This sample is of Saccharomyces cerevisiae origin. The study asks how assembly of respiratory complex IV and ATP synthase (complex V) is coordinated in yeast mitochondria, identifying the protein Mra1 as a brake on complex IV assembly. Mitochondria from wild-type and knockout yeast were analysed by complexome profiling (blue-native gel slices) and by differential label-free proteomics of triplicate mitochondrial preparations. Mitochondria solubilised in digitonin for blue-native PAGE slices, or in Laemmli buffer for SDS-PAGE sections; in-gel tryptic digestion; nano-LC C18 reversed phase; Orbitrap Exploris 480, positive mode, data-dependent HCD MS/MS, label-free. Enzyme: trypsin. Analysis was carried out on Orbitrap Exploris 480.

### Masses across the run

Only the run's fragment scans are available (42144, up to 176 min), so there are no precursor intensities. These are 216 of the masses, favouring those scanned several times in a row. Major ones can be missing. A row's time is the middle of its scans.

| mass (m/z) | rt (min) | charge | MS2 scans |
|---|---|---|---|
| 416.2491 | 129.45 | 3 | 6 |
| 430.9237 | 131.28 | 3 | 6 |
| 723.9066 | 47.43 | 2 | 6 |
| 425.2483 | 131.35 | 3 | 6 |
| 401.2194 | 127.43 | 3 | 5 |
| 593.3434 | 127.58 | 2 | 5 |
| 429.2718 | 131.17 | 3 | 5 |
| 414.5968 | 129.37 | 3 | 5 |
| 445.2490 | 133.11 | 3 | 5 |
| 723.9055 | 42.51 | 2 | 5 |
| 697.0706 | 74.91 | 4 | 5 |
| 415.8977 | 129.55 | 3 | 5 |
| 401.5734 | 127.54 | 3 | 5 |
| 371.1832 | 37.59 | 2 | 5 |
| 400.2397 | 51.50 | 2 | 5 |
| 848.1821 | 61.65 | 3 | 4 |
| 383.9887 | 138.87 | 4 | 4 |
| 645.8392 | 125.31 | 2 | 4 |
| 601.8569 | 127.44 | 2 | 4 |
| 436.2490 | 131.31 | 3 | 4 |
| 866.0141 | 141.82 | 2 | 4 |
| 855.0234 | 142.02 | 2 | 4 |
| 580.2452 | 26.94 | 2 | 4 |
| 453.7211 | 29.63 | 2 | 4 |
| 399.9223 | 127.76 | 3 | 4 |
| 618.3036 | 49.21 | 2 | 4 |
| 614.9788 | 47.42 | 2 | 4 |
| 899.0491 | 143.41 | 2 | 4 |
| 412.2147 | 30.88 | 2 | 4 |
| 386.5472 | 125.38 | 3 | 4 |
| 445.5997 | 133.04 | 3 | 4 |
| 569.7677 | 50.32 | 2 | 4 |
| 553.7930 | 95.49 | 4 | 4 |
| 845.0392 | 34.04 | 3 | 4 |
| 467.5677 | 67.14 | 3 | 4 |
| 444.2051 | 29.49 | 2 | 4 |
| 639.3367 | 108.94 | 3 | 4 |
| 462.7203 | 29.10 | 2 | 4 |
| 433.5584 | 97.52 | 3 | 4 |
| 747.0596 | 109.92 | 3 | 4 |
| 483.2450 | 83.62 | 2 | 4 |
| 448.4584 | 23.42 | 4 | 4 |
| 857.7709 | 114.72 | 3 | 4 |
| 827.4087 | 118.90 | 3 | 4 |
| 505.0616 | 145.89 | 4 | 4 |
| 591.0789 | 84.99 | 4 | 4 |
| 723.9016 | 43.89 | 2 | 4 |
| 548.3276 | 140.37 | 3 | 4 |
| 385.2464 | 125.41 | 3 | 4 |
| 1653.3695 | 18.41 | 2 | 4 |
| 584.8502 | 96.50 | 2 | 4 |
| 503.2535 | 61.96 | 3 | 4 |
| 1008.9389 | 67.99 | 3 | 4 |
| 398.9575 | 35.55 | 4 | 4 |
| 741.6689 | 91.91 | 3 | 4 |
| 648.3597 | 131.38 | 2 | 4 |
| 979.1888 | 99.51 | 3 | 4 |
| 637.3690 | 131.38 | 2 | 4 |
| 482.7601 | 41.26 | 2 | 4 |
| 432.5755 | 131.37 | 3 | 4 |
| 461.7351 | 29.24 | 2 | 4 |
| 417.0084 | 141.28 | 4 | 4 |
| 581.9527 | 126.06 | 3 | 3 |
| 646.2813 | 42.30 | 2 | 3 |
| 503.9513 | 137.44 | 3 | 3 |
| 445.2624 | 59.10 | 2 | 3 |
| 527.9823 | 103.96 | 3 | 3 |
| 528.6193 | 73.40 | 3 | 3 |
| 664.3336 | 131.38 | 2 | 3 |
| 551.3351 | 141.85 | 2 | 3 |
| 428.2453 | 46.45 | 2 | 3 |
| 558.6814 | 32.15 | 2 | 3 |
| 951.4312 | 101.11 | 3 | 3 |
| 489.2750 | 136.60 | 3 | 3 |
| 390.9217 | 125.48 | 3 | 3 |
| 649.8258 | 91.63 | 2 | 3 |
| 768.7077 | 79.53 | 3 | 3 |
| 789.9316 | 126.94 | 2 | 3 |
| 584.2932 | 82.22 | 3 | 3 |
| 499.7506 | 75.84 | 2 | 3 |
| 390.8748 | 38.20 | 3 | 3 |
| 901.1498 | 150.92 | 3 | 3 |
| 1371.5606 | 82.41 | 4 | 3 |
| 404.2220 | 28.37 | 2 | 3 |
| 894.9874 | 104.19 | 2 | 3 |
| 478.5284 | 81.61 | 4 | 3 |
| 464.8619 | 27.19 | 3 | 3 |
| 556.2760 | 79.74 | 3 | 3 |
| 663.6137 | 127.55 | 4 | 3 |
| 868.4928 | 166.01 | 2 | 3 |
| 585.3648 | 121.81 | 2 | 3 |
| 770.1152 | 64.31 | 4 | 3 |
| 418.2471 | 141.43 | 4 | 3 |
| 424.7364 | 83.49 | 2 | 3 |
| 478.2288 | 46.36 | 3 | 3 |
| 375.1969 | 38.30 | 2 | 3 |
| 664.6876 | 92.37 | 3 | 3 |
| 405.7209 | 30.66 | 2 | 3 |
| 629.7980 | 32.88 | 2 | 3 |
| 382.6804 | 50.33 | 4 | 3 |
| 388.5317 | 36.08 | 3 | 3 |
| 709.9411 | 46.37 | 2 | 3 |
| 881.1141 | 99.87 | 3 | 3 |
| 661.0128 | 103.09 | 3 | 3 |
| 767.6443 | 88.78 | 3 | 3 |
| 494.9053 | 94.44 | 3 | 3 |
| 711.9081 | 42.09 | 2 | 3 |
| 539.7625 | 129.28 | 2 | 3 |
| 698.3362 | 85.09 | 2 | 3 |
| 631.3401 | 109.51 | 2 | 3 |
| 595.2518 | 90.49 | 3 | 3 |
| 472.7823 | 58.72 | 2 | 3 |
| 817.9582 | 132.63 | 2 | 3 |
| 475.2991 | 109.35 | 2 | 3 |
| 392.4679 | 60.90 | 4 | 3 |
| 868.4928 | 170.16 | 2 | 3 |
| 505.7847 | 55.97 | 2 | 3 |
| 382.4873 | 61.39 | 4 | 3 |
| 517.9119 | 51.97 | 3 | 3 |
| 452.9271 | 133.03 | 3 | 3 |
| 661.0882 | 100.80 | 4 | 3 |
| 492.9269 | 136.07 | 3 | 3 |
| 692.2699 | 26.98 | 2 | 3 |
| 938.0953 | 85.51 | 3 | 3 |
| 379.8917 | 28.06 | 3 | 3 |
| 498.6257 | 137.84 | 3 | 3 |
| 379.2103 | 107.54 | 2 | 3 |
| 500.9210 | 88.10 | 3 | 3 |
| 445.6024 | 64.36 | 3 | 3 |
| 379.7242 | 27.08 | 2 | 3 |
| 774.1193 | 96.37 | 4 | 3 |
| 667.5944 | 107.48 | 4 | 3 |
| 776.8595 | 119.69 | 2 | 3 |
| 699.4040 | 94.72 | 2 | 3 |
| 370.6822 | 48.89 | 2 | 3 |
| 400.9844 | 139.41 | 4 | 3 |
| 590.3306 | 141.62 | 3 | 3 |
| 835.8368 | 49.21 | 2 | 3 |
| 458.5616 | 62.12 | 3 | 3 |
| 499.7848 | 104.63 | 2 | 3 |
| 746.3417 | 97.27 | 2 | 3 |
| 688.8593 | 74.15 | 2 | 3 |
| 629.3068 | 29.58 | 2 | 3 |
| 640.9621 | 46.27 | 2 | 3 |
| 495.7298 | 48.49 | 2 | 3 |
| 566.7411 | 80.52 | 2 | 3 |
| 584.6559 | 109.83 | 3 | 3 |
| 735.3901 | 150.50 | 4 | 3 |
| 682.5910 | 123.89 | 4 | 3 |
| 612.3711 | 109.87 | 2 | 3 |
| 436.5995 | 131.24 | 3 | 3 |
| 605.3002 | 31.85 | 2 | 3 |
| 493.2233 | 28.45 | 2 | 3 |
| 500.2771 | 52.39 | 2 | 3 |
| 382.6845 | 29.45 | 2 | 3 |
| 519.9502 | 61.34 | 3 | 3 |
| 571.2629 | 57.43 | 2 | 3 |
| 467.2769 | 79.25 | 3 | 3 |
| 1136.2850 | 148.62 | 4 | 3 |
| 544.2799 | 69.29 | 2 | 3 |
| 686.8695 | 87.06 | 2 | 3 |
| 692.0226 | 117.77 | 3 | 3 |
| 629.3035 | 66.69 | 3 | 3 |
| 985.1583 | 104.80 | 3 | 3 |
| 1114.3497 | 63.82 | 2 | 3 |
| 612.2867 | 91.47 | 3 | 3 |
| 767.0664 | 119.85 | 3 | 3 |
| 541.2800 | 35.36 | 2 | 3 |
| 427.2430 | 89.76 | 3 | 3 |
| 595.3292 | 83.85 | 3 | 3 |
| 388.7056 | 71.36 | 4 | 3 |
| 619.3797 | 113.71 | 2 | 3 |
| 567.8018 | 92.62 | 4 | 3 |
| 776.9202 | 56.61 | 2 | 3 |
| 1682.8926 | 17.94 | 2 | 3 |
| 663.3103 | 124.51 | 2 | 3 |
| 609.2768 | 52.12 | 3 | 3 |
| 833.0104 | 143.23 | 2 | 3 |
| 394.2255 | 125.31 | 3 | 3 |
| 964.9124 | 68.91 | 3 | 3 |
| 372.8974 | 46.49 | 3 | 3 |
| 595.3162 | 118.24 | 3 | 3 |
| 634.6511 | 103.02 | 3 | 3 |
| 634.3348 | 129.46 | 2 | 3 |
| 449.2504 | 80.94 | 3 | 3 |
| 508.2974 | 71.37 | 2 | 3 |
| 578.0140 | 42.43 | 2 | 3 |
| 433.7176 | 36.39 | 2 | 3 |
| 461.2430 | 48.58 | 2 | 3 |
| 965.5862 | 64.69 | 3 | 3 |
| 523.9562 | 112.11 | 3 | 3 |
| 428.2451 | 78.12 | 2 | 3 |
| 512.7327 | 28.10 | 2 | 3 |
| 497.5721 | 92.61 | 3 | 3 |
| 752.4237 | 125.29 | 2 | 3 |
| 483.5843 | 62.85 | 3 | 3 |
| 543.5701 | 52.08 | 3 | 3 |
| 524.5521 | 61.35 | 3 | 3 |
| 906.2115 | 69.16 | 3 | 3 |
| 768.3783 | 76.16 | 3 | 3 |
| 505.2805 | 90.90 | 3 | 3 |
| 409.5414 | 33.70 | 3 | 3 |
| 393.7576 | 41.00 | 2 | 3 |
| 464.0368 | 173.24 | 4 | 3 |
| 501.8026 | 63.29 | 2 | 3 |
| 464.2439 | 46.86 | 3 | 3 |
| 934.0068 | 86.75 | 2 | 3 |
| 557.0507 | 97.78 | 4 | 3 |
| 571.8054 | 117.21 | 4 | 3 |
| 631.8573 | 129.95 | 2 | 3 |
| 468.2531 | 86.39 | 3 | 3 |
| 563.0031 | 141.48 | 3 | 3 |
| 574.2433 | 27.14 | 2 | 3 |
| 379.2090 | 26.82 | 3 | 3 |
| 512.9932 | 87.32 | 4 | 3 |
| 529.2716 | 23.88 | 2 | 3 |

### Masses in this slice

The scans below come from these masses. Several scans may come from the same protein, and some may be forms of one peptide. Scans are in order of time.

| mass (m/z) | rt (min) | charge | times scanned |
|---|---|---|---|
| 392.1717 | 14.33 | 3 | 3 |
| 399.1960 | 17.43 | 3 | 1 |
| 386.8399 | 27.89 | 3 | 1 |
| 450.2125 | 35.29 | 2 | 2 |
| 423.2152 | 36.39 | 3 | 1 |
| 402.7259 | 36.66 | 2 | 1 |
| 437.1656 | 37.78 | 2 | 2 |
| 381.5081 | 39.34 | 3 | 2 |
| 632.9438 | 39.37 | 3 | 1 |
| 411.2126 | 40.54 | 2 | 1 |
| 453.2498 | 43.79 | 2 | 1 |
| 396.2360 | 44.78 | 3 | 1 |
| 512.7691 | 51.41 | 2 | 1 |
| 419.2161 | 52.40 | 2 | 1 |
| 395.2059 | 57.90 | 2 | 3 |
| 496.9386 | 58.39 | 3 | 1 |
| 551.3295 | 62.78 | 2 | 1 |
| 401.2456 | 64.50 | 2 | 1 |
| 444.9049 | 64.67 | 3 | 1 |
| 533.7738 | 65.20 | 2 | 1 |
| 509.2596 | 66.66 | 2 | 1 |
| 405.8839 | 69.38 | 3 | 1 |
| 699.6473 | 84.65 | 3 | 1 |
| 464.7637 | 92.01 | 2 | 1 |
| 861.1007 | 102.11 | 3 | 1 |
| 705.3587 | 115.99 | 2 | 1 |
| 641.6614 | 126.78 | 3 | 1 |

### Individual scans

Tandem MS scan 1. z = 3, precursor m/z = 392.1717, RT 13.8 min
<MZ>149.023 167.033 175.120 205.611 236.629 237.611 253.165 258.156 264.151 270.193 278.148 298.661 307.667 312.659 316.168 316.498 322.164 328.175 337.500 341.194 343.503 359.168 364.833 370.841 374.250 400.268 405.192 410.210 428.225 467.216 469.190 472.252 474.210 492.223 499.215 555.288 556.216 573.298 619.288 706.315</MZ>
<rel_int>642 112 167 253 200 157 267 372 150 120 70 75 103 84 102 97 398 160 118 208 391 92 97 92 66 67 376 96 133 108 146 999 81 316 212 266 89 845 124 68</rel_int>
Shortlist:
1. IRSDM[Oxidation]SMM[Dioxidation]R [toss-up, 45%]
2. IRSDM[Oxidation]SM[Dioxidation]MR [toss-up, 40%]
Source protein: Cytochrome b-c1 complex subunit 1, mitochondrial (COR1, P07256)
Matched peaks (first sequence): 175.120 [y1+], 236.629 [b4++], 253.165 [b2-NH3+], 270.193 [b2+], 359.168 [internal-RSD], 370.841 [parent-CH4SO+++], 469.190 [y3+], 472.252 [b4+], 555.288 [b5-CH4SO+], 556.216 [y4+], 619.288 [b5+], 706.315 [b6+]

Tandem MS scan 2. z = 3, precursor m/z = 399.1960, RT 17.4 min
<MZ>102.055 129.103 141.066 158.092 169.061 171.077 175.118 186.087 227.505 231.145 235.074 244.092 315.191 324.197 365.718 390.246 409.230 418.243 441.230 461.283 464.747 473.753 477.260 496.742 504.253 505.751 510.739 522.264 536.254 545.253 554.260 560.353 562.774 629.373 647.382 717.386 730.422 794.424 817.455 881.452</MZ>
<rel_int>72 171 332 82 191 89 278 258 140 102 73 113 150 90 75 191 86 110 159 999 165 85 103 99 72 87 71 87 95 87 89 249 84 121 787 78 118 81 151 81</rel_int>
Shortlist:
1. ANESM[Oxidation]SVASKR [near certain, 99%]
Source protein: Mitochondrial phosphate carrier protein 2 (PIC2, P40035)
Matched peaks: 102.055 [E immonium], 158.092 [a2+], 169.061 [b2-NH3+], 175.118 [y1+], 186.087 [b2+], 231.145 [y4++], 235.074 [internal-SM[Oxidation]], 244.092 [internal-NE], 315.191 [y6-H2O++], 324.197 [y6++], 390.246 [y3+], 409.230 [y8-CH4SO++], 441.230 [y8++], 461.283 [y4+], 473.753 [y9-CH4SO++], 496.742 [y9-H2O++], 505.751 [y9++], 554.260 [y10-NH3++], 560.353 [y5+], 562.774 [y10++], 629.373 [y6-H2O+], 647.382 [y6+], 730.422 [y7-CH4SO+], 794.424 [y7+], 817.455 [y8-CH4SO+], 881.452 [y8+]

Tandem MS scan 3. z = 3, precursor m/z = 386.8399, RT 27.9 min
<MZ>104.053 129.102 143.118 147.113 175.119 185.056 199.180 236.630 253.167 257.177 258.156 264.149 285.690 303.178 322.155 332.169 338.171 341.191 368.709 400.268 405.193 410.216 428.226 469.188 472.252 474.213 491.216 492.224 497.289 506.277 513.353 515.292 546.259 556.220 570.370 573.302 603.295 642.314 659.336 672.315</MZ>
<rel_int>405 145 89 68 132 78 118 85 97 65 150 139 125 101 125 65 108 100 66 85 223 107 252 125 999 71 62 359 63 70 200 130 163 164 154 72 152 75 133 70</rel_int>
Shortlist:
1. IRSDMSM[Oxidation]M[Oxidation]R [near certain, 99%]
Source protein: Cytochrome b-c1 complex subunit 1, mitochondrial (COR1, P07256)
Matched peaks: 104.053 [M immonium], 175.119 [y1+], 236.630 [b4++], 253.167 [b2-NH3+], 258.156 [y2-CH4SO+], 322.155 [y2+], 405.193 [y3-CH4SO+], 469.188 [y3+], 472.252 [b4+], 492.224 [y4-CH4SO+], 556.220 [y4+], 603.295 [b5+], 672.315 [b6-H2O+]

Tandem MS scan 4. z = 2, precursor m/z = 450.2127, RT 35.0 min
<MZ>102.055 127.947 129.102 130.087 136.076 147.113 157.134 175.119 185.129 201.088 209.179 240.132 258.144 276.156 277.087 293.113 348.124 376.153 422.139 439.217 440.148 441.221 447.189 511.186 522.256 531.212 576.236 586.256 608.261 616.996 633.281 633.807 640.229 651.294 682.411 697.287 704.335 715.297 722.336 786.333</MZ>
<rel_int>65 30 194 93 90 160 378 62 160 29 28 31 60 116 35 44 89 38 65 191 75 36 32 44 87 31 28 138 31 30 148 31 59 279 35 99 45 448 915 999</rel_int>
Shortlist:
1. IAEM[Oxidation]YEK [near certain, 99%]
Source protein: Mitochondrial inner membrane i-AAA protease supercomplex subunit MGR3 (MGR3, Q04472)
Matched peaks: 102.055 [E immonium], 129.102 [y1-H2O+], 130.087 [y1-NH3+], 136.076 [Y immonium], 147.113 [y1+], 157.134 [a2+], 185.129 [b2+], 201.088 [internal-AE], 258.144 [y2-H2O+], 276.156 [y2+], 277.087 [internal-EM[Oxidation]], 293.113 [internal-YE], 348.124 [internal-AEM[Oxidation]], 422.139 [internal-EM[Oxidation]Y-H2O], 439.217 [y3+], 440.148 [internal-EM[Oxidation]Y], 511.186 [internal-AEM[Oxidation]Y], 522.256 [y4-CH4SO+], 586.256 [y4+], 651.294 [y5-CH4SO+], 697.287 [y5-H2O+], 715.297 [y5+], 722.336 [y6-CH4SO+], 786.333 [y6+]

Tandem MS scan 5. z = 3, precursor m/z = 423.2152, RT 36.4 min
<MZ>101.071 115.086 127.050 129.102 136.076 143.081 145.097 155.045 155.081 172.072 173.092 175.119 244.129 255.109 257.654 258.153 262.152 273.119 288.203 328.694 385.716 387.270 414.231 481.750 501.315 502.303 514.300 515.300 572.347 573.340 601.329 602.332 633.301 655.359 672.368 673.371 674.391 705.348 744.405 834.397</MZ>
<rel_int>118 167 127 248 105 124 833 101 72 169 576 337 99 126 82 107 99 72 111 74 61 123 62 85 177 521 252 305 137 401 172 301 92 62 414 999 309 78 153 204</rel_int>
Shortlist:
1. AAYKEENSISR [very likely, 90%]
Source protein: Large ribosomal subunit protein bL27m (MRP7, P12687)
Matched peaks: 115.086 [a2+], 136.076 [Y immonium], 143.081 [b2+], 175.119 [y1+], 262.152 [y2+], 481.750 [y8++], 705.348 [y6+], 834.397 [y7+]
Probably mixed in: TAASPIER (2+), giving 173.092 [b2+], 244.129 [b3+], 514.300 [y4+], 601.329 [y5+], 672.368 [y6+]

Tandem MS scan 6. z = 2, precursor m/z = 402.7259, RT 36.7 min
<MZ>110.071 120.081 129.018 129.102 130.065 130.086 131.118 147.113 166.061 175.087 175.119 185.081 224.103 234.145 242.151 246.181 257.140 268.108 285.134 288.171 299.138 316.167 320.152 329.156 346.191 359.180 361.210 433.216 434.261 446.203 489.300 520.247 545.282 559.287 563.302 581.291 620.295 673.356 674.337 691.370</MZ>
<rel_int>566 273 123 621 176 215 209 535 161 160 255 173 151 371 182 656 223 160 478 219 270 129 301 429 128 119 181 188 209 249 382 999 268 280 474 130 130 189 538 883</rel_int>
Shortlist:
1. IQESLSK [near certain, 98%]
Source protein: J domain-containing protein 1 (JID1, Q12350)
Matched peaks: 129.102 [y1-H2O+], 130.086 [y1-NH3+], 147.113 [y1+], 234.145 [y2+], 242.151 [b2+], 346.191 [y6++], 434.261 [y4+], 563.302 [y5+], 673.356 [y6-H2O+], 674.337 [y6-NH3+], 691.370 [y6+]

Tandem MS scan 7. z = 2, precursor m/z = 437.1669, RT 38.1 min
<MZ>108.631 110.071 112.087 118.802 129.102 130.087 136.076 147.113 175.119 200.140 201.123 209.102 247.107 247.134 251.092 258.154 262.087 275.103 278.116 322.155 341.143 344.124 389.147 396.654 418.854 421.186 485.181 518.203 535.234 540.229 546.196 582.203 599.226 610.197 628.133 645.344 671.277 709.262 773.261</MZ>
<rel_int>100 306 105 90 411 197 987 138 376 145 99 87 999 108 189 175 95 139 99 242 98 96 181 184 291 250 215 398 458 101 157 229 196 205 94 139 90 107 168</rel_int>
Shortlist:
1. SDMSMM[Oxidation]R [likely, 75%]
2. SDMSM[Oxidation]MR [long shot, 15%]
Source protein: Cytochrome b-c1 complex subunit 1, mitochondrial (COR1, P07256)
Matched peaks (first sequence): 112.087 [R-NH3 immonium], 175.119 [y1+], 258.154 [y2-CH4SO+], 322.155 [y2+], 540.229 [y4+], 671.277 [y5+]

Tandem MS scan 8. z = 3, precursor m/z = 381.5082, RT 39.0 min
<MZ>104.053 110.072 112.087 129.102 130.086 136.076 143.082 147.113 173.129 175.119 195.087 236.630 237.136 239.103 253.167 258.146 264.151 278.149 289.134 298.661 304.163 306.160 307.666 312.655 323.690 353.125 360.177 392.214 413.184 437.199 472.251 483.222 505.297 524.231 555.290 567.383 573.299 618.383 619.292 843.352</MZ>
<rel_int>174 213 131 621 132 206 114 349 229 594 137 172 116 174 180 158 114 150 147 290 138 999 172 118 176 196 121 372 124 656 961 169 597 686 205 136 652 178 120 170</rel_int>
Compared with scan 3, the neutral mass is about 16.00 Da lighter. Recurring here: that scan's b4+, b4++ and y1+. Moved by the same mass: scan 3's y2+ to 306.160.
Shortlist:
1. IRSDM[Oxidation]SMMR [near certain, 99%]
Source protein: Cytochrome b-c1 complex subunit 1, mitochondrial (COR1, P07256)
Matched peaks: 104.053 [M immonium], 112.087 [R-NH3 immonium], 175.119 [y1+], 236.630 [b4++], 253.167 [b2-NH3+], 289.134 [y2-NH3+], 306.160 [y2+], 360.177 [parent-CH4SO+++], 437.199 [y3+], 472.251 [b4+], 524.231 [y4+], 555.290 [b5-CH4SO+], 619.292 [b5+]

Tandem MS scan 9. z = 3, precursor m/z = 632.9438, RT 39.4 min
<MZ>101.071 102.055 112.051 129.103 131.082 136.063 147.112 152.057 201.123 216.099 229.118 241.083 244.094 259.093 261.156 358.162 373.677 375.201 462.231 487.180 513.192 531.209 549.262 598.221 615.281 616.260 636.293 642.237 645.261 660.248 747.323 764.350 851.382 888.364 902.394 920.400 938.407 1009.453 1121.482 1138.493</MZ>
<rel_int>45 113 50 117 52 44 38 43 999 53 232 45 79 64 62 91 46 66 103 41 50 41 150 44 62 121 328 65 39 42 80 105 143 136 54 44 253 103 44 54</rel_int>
Shortlist:
1. DIEEGTNEASSQSSSNNK [very likely, 90%]
Source protein: Large ribosomal subunit protein mL50 (MRPL13, Q02204)
Matched peaks: 101.071 [Q immonium], 102.055 [E immonium], 129.103 [y1-H2O+], 131.082 [y2++], 147.112 [y1+], 201.123 [a2+], 216.099 [internal-TN], 229.118 [b2+], 241.083 [internal-EE-H2O], 244.094 [internal-NE], 259.093 [internal-EE], 261.156 [y2+], 358.162 [b3+], 373.677 [y7-H2O++], 375.201 [y3+], 462.231 [y4+], 549.262 [y5+], 636.293 [y6+], 645.261 [b6+], 747.323 [y7-NH3+], 764.350 [y7+], 851.382 [y8+], 888.364 [b8+], 920.400 [y9-H2O+], 938.407 [y9+], 1009.453 [y10+], 1121.482 [y11-NH3+], 1138.493 [y11+]

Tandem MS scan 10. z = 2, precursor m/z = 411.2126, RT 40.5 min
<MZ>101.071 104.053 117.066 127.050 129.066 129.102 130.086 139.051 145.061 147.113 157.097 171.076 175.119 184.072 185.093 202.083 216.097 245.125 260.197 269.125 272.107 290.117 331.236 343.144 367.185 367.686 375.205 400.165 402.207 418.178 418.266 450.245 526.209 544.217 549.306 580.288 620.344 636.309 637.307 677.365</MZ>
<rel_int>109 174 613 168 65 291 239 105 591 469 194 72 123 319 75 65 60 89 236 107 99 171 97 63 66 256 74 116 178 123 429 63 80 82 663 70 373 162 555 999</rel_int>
Shortlist:
1. GSGAMSAIK [near certain, 99%]
Source protein: Mitochondrial import inner membrane translocase subunit TIM17 (TIM17, P39515)
Matched peaks: 101.071 [internal-GA-CO], 104.053 [M immonium], 117.066 [a2+], 127.050 [b2-H2O+], 129.066 [internal-GA], 129.102 [y1-H2O+], 130.086 [y1-NH3+], 145.061 [b2+], 147.113 [y1+], 184.072 [b3-H2O+], 202.083 [b3+], 216.097 [internal-SGA], 260.197 [y2+], 272.107 [internal-AMS-H2O], 290.117 [internal-AMS], 331.236 [y3+], 402.207 [parent-H2O++], 418.266 [y4+], 544.217 [b7-H2O+], 549.306 [y5+], 620.344 [y6+], 677.365 [y7+]

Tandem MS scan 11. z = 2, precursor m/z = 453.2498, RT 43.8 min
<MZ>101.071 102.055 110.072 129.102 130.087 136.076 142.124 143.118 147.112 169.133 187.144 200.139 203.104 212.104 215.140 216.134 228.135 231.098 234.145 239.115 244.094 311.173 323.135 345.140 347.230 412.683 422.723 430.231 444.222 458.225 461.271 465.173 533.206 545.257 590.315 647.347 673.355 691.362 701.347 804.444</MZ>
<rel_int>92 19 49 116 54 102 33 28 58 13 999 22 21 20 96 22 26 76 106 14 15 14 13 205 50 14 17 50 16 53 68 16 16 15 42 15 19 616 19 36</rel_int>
Shortlist:
1. TITENISK [near certain, 99%]
Source protein: MIOREX complex component 10 (MRX10, Q05648)
Matched peaks: 102.055 [E immonium], 129.102 [y1-H2O+], 130.087 [y1-NH3+], 147.112 [y1+], 187.144 [a2+], 200.139 [internal-NI-CO], 203.104 [internal-TE-CO], 215.140 [b2+], 216.134 [y2-H2O+], 228.135 [internal-NI], 231.098 [internal-TE], 234.145 [y2+], 244.094 [internal-EN], 345.140 [internal-TEN], 347.230 [y3+], 458.225 [internal-ITEN], 461.271 [y4+], 590.315 [y5+], 673.355 [y6-H2O+], 691.362 [y6+], 804.444 [y7+]

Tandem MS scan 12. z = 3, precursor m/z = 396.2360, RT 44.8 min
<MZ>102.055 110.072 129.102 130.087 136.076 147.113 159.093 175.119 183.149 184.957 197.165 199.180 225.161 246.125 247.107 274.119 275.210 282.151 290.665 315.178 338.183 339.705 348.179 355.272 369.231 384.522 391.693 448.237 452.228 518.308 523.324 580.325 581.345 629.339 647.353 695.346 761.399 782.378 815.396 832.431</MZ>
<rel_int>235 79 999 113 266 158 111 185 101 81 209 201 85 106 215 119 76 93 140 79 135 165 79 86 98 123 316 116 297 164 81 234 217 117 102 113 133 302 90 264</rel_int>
Shortlist:
1. KIIANEGWKK [near certain, 99%]
Source protein: Mitochondrial phosphate carrier protein 2 (PIC2, P40035)
Matched peaks: 102.055 [E immonium], 129.102 [y1-H2O+], 130.087 [y1-NH3+], 147.113 [y1+], 159.093 [W immonium], 225.161 [b2-NH3+], 275.210 [y2+], 315.178 [y5-H2O++], 355.272 [b3+], 448.237 [b8-NH3++], 518.308 [y4+], 523.324 [b5-NH3+], 629.339 [y5-H2O+], 647.353 [y5+], 761.399 [y6+], 815.396 [y7-NH3+], 832.431 [y7+]

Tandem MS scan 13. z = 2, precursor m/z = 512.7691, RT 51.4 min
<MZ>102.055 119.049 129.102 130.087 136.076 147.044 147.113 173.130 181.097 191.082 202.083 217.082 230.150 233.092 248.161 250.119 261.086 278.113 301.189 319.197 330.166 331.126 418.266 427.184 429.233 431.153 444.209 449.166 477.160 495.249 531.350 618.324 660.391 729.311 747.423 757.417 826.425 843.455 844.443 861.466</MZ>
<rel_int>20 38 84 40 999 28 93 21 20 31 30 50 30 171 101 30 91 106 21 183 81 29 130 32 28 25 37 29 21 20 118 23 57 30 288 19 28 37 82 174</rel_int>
Shortlist:
1. YNSELVATK [near certain, 99%]
Source protein: Pentamidine resistance factor, mitochondrial (PNT1, P38969)
Matched peaks: 102.055 [E immonium], 129.102 [y1-H2O+], 130.087 [y1-NH3+], 136.076 [Y immonium], 147.113 [y1+], 202.083 [internal-NS], 217.082 [internal-SE], 230.150 [y2-H2O+], 248.161 [y2+], 250.119 [a2+], 261.086 [b2-NH3+], 278.113 [b2+], 301.189 [y3-H2O+], 319.197 [y3+], 330.166 [internal-SEL], 331.126 [internal-NSE], 418.266 [y4+], 429.233 [internal-SELV], 444.209 [internal-NSEL], 477.160 [b4-NH3+], 531.350 [y5+], 660.391 [y6+], 747.423 [y7+], 843.455 [y8-H2O+], 844.443 [y8-NH3+], 861.466 [y8+]

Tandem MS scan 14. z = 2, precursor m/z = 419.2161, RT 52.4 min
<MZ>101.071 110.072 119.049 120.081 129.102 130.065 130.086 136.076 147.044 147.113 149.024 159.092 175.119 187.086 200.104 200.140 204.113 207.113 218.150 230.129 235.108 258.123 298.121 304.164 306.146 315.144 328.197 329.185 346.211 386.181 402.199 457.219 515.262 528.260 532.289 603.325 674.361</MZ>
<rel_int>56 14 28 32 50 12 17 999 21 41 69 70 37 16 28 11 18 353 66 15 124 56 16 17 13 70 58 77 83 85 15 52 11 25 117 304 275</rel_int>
Shortlist:
1. YAAWQAK [near certain, 99%]
Source protein: Mitochondrial import inner membrane translocase subunit TIM17 (TIM17, P39515)
Matched peaks: 101.071 [Q immonium], 129.102 [y1-H2O+], 130.086 [y1-NH3+], 136.076 [Y immonium], 147.113 [y1+], 159.092 [W immonium], 200.104 [internal-QA], 200.140 [y2-H2O+], 207.113 [a2+], 218.150 [y2+], 230.129 [internal-AW-CO], 235.108 [b2+], 258.123 [internal-AW], 306.146 [b3+], 315.144 [internal-WQ], 328.197 [y3-H2O+], 329.185 [y3-NH3+], 346.211 [y3+], 386.181 [internal-AWQ], 457.219 [internal-AAWQ], 515.262 [y4-NH3+], 532.289 [y4+], 603.325 [y5+], 674.361 [y6+]

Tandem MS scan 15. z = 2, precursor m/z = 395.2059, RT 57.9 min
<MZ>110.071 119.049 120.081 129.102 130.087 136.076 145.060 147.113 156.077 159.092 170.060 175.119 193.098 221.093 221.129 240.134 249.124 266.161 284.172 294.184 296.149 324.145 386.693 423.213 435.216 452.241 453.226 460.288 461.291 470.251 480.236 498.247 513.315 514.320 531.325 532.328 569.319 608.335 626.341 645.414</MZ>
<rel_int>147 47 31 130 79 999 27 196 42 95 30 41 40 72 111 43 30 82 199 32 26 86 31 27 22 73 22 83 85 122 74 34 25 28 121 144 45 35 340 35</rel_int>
Shortlist: unassigned

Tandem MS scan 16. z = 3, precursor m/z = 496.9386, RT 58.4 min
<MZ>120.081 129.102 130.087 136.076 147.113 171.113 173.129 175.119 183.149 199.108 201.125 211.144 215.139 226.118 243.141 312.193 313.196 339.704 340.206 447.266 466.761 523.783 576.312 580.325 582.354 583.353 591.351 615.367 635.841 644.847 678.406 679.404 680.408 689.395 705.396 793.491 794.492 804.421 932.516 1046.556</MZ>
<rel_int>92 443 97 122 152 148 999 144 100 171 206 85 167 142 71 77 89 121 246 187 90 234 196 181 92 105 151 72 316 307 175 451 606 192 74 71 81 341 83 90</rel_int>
Shortlist:
1. SLEINKDIESGKR [near certain, 99%]
Source protein: Mitochondrial inner membrane i-AAA protease supercomplex subunit MGR3 (MGR3, Q04472)
Matched peaks: 173.129 [a2+], 175.119 [y1+], 201.125 [b2+], 447.266 [y4+], 466.761 [y8++], 523.783 [y9++], 576.312 [y5+], 580.325 [y10++], 635.841 [y11-H2O++], 644.847 [y11++], 689.395 [y6+], 804.421 [y7+], 932.516 [y8+], 1046.556 [y9+]

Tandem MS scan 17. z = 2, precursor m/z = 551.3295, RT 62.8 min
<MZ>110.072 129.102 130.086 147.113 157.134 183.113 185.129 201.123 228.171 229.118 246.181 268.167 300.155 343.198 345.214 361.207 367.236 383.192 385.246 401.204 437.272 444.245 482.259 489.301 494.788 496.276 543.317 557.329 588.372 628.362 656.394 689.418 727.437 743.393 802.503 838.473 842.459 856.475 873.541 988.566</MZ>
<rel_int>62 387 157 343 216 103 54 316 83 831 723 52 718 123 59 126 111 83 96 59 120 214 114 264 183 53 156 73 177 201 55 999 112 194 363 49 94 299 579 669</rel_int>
Shortlist:
1. IDAITVKDVK [near certain, 99%]
Source protein: Cytochrome b-c1 complex subunit 1, mitochondrial (COR1, P07256)
Matched peaks: 129.102 [y1-H2O+], 130.086 [y1-NH3+], 147.113 [y1+], 157.134 [internal-AI-CO], 185.129 [internal-AI], 201.123 [a2+], 228.171 [y2-H2O+], 229.118 [b2+], 246.181 [y2+], 300.155 [b3+], 343.198 [y3-H2O+], 345.214 [y6++], 361.207 [y3+], 385.246 [internal-AITV], 401.204 [internal-DAIT], 437.272 [y8++], 444.245 [internal-TVKD], 489.301 [y4+], 494.788 [y9++], 496.276 [b5-H2O+], 588.372 [y5+], 689.418 [y6+], 802.503 [y7+], 838.473 [b8-H2O+], 856.475 [b8+], 873.541 [y8+], 988.566 [y9+]

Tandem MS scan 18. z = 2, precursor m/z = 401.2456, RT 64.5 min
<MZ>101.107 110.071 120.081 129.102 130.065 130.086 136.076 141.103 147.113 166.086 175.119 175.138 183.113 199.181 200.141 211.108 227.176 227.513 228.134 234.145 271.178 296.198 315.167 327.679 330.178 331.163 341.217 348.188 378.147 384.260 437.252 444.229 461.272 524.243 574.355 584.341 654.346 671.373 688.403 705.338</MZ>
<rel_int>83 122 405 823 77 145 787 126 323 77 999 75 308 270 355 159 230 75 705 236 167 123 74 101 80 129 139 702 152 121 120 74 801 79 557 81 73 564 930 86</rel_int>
Shortlist:
1. INILNSK [near certain, 99%]
Source protein: MIOREX complex component 10 (MRX10, Q05648)
Matched peaks: 101.107 [K immonium], 129.102 [y1-H2O+], 130.086 [y1-NH3+], 147.113 [y1+], 199.181 [internal-IL-CO], 200.141 [a2+], 211.108 [b2-NH3+], 227.176 [internal-IL], 228.134 [b2+], 234.145 [y2+], 315.167 [internal-LNS], 330.178 [y3-H2O+], 331.163 [y3-NH3+], 341.217 [b3+], 348.188 [y3+], 461.272 [y4+], 574.355 [y5+], 671.373 [y6-NH3+], 688.403 [y6+]

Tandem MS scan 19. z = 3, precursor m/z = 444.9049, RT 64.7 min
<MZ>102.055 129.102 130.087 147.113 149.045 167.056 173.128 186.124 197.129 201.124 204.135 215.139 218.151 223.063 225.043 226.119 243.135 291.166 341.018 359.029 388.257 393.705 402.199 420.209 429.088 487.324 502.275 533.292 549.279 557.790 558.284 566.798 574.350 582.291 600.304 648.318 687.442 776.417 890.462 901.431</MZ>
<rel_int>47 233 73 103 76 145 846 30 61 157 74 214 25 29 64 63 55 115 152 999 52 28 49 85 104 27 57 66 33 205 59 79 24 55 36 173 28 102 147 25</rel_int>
Compared with scan 16, the neutral mass is about 156.10 Da lighter. Shared peaks include that scan's b2+. Shifted by that mass: that scan's y4+ to 291.166 (y3+ here), y5+ to 420.209 (y4+ here), y6+ to 533.292 (y5+ here), y7+ to 648.318 (y6+ here), y8+ to 776.417 (y7+ here).
Shortlist:
1. SLEINKDIESGK [near certain, 99%]
Source protein: Mitochondrial inner membrane i-AAA protease supercomplex subunit MGR3 (MGR3, Q04472)
Matched peaks: 102.055 [E immonium], 129.102 [y1-H2O+], 130.087 [y1-NH3+], 147.113 [y1+], 173.128 [a2+], 186.124 [y2-H2O+], 201.124 [b2+], 204.135 [y2+], 215.139 [internal-LE-CO], 243.135 [internal-LE], 291.166 [y3+], 402.199 [y4-H2O+], 420.209 [y4+], 502.275 [y9++], 533.292 [y5+], 557.790 [y10-H2O++], 558.284 [y10-NH3++], 566.798 [y10++], 648.318 [y6+], 776.417 [y7+], 890.462 [y8+]

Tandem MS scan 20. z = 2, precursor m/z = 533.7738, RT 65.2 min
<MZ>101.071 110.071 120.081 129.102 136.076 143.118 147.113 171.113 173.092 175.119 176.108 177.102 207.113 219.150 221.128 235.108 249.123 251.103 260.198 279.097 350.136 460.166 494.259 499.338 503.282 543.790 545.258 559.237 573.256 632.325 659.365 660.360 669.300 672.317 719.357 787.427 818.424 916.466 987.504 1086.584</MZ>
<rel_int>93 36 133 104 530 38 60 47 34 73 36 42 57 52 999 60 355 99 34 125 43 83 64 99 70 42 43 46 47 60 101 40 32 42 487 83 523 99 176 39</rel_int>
Shortlist:
1. TFVSEENIK [near certain, 99%]
Source protein: Mitochondrial inner membrane i-AAA protease supercomplex subunit MGR3 (MGR3, Q04472)
Matched peaks: 120.081 [F immonium], 129.102 [y1-H2O+], 147.113 [y1+], 221.128 [a2+], 249.123 [b2+], 260.198 [y2+], 460.166 [internal-SEEN], 503.282 [y4+], 632.325 [y5+], 719.357 [y6+], 818.424 [y7+]

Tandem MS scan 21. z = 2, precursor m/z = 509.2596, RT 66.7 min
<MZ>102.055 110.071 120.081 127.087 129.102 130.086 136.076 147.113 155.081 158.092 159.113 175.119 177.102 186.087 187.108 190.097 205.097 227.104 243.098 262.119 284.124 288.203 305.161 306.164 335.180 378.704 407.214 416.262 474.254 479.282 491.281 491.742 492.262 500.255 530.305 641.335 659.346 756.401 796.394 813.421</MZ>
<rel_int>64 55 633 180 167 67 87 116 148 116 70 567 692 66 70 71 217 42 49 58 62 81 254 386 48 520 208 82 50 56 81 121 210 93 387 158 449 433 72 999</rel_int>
Shortlist:
1. GFGPENQLR [near certain, 99%]
Source protein: Mitochondrial import inner membrane translocase subunit TIM12 (TIM12, P32830)
Matched peaks: 102.055 [E immonium], 120.081 [F immonium], 127.087 [internal-GP-CO], 155.081 [internal-GP], 158.092 [y1-NH3+], 175.119 [y1+], 177.102 [a2+], 205.097 [b2+], 227.104 [internal-PE], 262.119 [b3+], 284.124 [internal-GPE], 288.203 [y2+], 378.704 [y6++], 407.214 [y7++], 416.262 [y3+], 500.255 [parent-H2O++], 530.305 [y4+], 641.335 [y5-H2O+], 659.346 [y5+], 756.401 [y6+], 796.394 [y7-NH3+], 813.421 [y7+]

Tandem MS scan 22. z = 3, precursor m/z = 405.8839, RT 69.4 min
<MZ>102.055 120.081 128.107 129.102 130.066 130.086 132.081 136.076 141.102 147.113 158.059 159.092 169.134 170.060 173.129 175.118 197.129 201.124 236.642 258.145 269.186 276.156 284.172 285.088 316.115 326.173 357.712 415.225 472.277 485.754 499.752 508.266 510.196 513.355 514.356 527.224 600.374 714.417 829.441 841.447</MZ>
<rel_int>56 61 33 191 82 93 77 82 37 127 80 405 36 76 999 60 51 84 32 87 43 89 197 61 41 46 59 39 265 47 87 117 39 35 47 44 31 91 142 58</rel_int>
Shortlist:
1. SLWDNKPVEK [near certain, 99%]
Source protein: Mitochondrial inner membrane protein SHH4 (SHH4, Q06236)
Matched peaks: 102.055 [E immonium], 129.102 [y1-H2O+], 130.086 [y1-NH3+], 147.113 [y1+], 159.092 [W immonium], 169.134 [internal-PV-CO], 173.129 [a2+], 197.129 [internal-PV], 201.124 [b2+], 236.642 [y4++], 258.145 [y2-H2O+], 276.156 [y2+], 326.173 [internal-PVE], 357.712 [y6++], 415.225 [y7++], 472.277 [y4+], 499.752 [y8-NH3++], 508.266 [y8++], 600.374 [y5+], 714.417 [y6+], 829.441 [y7+]

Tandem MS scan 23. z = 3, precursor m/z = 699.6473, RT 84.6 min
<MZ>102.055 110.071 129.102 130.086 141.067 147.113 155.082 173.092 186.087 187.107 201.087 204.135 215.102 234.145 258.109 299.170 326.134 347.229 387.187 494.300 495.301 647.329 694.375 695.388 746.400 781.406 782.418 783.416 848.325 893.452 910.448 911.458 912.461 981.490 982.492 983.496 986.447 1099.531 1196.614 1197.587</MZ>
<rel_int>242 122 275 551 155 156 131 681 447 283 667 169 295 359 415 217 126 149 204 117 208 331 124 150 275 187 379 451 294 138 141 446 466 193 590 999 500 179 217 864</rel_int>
Shortlist:
1. LYHM[Oxidation]GDDLNEM[Oxidation]VNDTLGK [very likely, 90%]
Source protein: Pentamidine resistance factor, mitochondrial (PNT1, P38969)
Matched peaks: 102.055 [E immonium], 110.071 [H immonium], 129.102 [y1-H2O+], 130.086 [y1-NH3+], 147.113 [y1+], 187.107 [y2-NH3+], 204.135 [y2+], 647.329 [y6+], 746.400 [y7+], 848.325 [b7+], 893.452 [y8+]

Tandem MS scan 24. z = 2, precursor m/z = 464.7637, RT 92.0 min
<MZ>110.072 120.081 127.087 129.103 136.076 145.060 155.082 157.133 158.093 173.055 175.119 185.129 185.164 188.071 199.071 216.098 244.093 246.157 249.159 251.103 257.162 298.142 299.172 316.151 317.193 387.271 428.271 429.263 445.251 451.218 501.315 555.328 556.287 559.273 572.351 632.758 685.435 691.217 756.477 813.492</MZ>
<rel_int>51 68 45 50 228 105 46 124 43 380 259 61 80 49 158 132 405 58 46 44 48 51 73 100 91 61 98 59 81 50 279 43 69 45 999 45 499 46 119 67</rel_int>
Shortlist:
1. N[Deamidated]GALANLVR [near certain, 99%]
Source protein: Pentamidine resistance factor, mitochondrial (PNT1, P38969)
Matched peaks: 145.060 [a2+], 157.133 [internal-AL-CO], 158.093 [y1-NH3+], 173.055 [b2+], 175.119 [y1+], 185.129 [internal-AL], 216.098 [a3+], 244.093 [b3+], 257.162 [y2-NH3+], 299.172 [internal-LAN], 387.271 [y3+], 501.315 [y4+], 555.328 [y5-NH3+], 572.351 [y5+], 685.435 [y6+], 756.477 [y7+], 813.492 [y8+]

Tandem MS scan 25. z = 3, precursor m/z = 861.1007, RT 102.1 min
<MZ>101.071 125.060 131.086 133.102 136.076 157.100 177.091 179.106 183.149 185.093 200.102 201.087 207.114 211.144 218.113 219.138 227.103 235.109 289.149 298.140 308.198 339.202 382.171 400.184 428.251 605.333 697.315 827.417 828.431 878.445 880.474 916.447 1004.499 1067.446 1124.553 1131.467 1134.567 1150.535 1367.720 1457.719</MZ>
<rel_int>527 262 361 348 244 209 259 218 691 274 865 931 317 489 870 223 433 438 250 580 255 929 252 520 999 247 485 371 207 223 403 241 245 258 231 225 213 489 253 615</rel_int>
Shortlist:
1. YAAW[Oxidation]QAKPM[Oxidation]APPLPEAPSSQPLQA [long shot, 35%]
Source protein: Mitochondrial import inner membrane translocase subunit TIM17 (TIM17, P39515), if the peptide is right
Matched peaks: 101.071 [Q immonium], 136.076 [Y immonium], 200.102 [y2-H2O+], 201.087 [y2-NH3+], 207.114 [a2+], 218.113 [y2+], 235.109 [b2+], 298.140 [internal-PEA], 308.198 [internal-PPL], 339.202 [internal-QPL], 400.184 [internal-PSSQ], 428.251 [y4+], 605.333 [internal-PPLPEA], 827.417 [y8+], 1004.499 [b19-H2O++], 1124.553 [y11+], 1150.535 [b10+], 1457.719 [b13+]

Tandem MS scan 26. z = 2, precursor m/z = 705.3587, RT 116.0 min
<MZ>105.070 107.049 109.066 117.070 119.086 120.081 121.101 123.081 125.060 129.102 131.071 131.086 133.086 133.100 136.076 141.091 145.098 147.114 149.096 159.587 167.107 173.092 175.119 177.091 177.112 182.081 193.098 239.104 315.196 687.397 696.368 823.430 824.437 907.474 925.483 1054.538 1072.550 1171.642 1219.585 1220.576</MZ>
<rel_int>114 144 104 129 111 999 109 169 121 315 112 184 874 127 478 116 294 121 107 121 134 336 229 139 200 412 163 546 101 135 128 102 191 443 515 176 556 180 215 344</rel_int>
Shortlist:
1. KVYTGFGATFVGY [near certain, 99%]
Source protein: Mitochondrial phosphate carrier protein 2 (PIC2, P40035)
Matched peaks: 120.081 [F immonium], 136.076 [Y immonium], 145.098 [internal-AT-CO], 173.092 [internal-AT], 182.081 [y1+], 239.104 [y2+], 696.368 [b6+], 824.437 [b8+], 907.474 [b9-H2O+], 925.483 [b9+], 1054.538 [b10-H2O+], 1072.550 [b10+]

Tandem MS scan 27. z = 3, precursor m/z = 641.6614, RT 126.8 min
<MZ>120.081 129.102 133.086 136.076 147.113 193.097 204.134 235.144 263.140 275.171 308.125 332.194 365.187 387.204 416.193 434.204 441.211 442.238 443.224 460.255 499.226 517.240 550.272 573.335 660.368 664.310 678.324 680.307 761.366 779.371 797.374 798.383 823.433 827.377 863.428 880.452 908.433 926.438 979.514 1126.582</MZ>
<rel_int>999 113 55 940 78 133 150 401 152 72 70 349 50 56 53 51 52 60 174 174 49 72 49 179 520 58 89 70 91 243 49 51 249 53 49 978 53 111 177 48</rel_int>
Shortlist:
1. VYTGFGATFVGYSLQGAGK [near certain, 99%]
Source protein: Mitochondrial phosphate carrier protein 2 (PIC2, P40035)
Matched peaks: 120.081 [F immonium], 129.102 [y1-H2O+], 136.076 [Y immonium], 147.113 [y1+], 204.134 [y2+], 235.144 [a2+], 263.140 [b2+], 275.171 [y3+], 308.125 [internal-GYS], 332.194 [y4+], 443.224 [y5-NH3+], 460.255 [y5+], 550.272 [b5-H2O+], 573.335 [y6+], 660.368 [y7+], 678.324 [b7-H2O+], 779.371 [b8-H2O+], 797.374 [b8+], 823.433 [y8+], 863.428 [y9-NH3+], 880.452 [y9+], 926.438 [b9-H2O+], 979.514 [y10+], 1126.582 [y11+]

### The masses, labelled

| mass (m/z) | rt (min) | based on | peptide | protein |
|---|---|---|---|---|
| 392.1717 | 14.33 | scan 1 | IRSDM[Oxidation]SMM[Dioxidation]R (site uncertain) | COR1 |
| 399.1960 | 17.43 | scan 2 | ANESM[Oxidation]SVASKR | PIC2 |
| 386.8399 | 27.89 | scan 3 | IRSDMSM[Oxidation]M[Oxidation]R | COR1 |
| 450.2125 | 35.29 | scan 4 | IAEM[Oxidation]YEK | MGR3 |
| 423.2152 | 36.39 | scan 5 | AAYKEENSISR | MRP7 |
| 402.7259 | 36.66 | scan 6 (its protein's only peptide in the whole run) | IQESLSK | JID1 (rests on one peptide) |
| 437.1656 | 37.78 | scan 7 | SDMSMM[Oxidation]R (site uncertain) | COR1 |
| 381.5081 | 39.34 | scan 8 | IRSDM[Oxidation]SMMR | COR1 |
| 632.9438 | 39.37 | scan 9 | DIEEGTNEASSQSSSNNK | MRPL13 |
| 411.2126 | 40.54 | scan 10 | GSGAMSAIK | TIM17 |
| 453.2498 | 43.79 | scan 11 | TITENISK | MRX10 |
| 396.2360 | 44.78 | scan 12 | KIIANEGWKK | PIC2 |
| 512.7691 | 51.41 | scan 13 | YNSELVATK | PNT1 |
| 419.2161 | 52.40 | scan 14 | YAAWQAK | TIM17 |
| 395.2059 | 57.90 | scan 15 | no label | - |
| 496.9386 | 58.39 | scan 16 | SLEINKDIESGKR | MGR3 |
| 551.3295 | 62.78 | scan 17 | IDAITVKDVK | COR1 |
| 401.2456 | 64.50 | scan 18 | INILNSK | MRX10 |
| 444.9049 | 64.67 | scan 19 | SLEINKDIESGK | MGR3 |
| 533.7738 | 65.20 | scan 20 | TFVSEENIK | MGR3 |
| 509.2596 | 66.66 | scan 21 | GFGPENQLR | TIM12 |
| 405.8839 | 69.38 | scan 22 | SLWDNKPVEK | SHH4 |
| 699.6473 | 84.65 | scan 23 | LYHM[Oxidation]GDDLNEM[Oxidation]VNDTLGK | PNT1 |
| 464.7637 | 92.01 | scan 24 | N[Deamidated]GALANLVR | PNT1 |
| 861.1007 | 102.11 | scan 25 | YAAW[Oxidation]QAKPM[Oxidation]APPLPEAPSSQPLQA (only a guess) | TIM17, if the peptide is right |
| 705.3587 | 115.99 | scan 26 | KVYTGFGATFVGY | PIC2 |
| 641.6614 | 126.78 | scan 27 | VYTGFGATFVGYSLQGAGK | PIC2 |

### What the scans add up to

- Scans 1, 3, 7, 8 and 17: 3 peptides of Cytochrome b-c1 complex subunit 1, mitochondrial (COR1, P07256). These scans cover residues 410-419 and 448-456 of its 457 residues.
- Scans 2, 12, 26 and 27: 4 peptides of Mitochondrial phosphate carrier protein 2 (PIC2, P40035). These scans cover residues 62-90 and 245-255 of its 300 residues.
- Scans 4, 16, 19 and 20: 4 peptides of Mitochondrial inner membrane i-AAA protease supercomplex subunit MGR3 (MGR3, Q04472). These scans cover residues 160-166, 213-225 and 272-280 of its 501 residues.
- Scans 10 and 14: 2 peptides of Mitochondrial import inner membrane translocase subunit TIM17 (TIM17, P39515). These scans cover residues 47-55 and 135-141 of its 158 residues. Scan 25 may belong here too.
- Scans 11 and 18: 2 peptides of MIOREX complex component 10 (MRX10, Q05648). These scans cover residues 278-285 and 346-352 of its 414 residues.
- Scans 13, 23 and 24: 3 peptides of Pentamidine resistance factor, mitochondrial (PNT1, P38969). These scans cover residues 142-150, 354-371 and 412-420 of its 423 residues.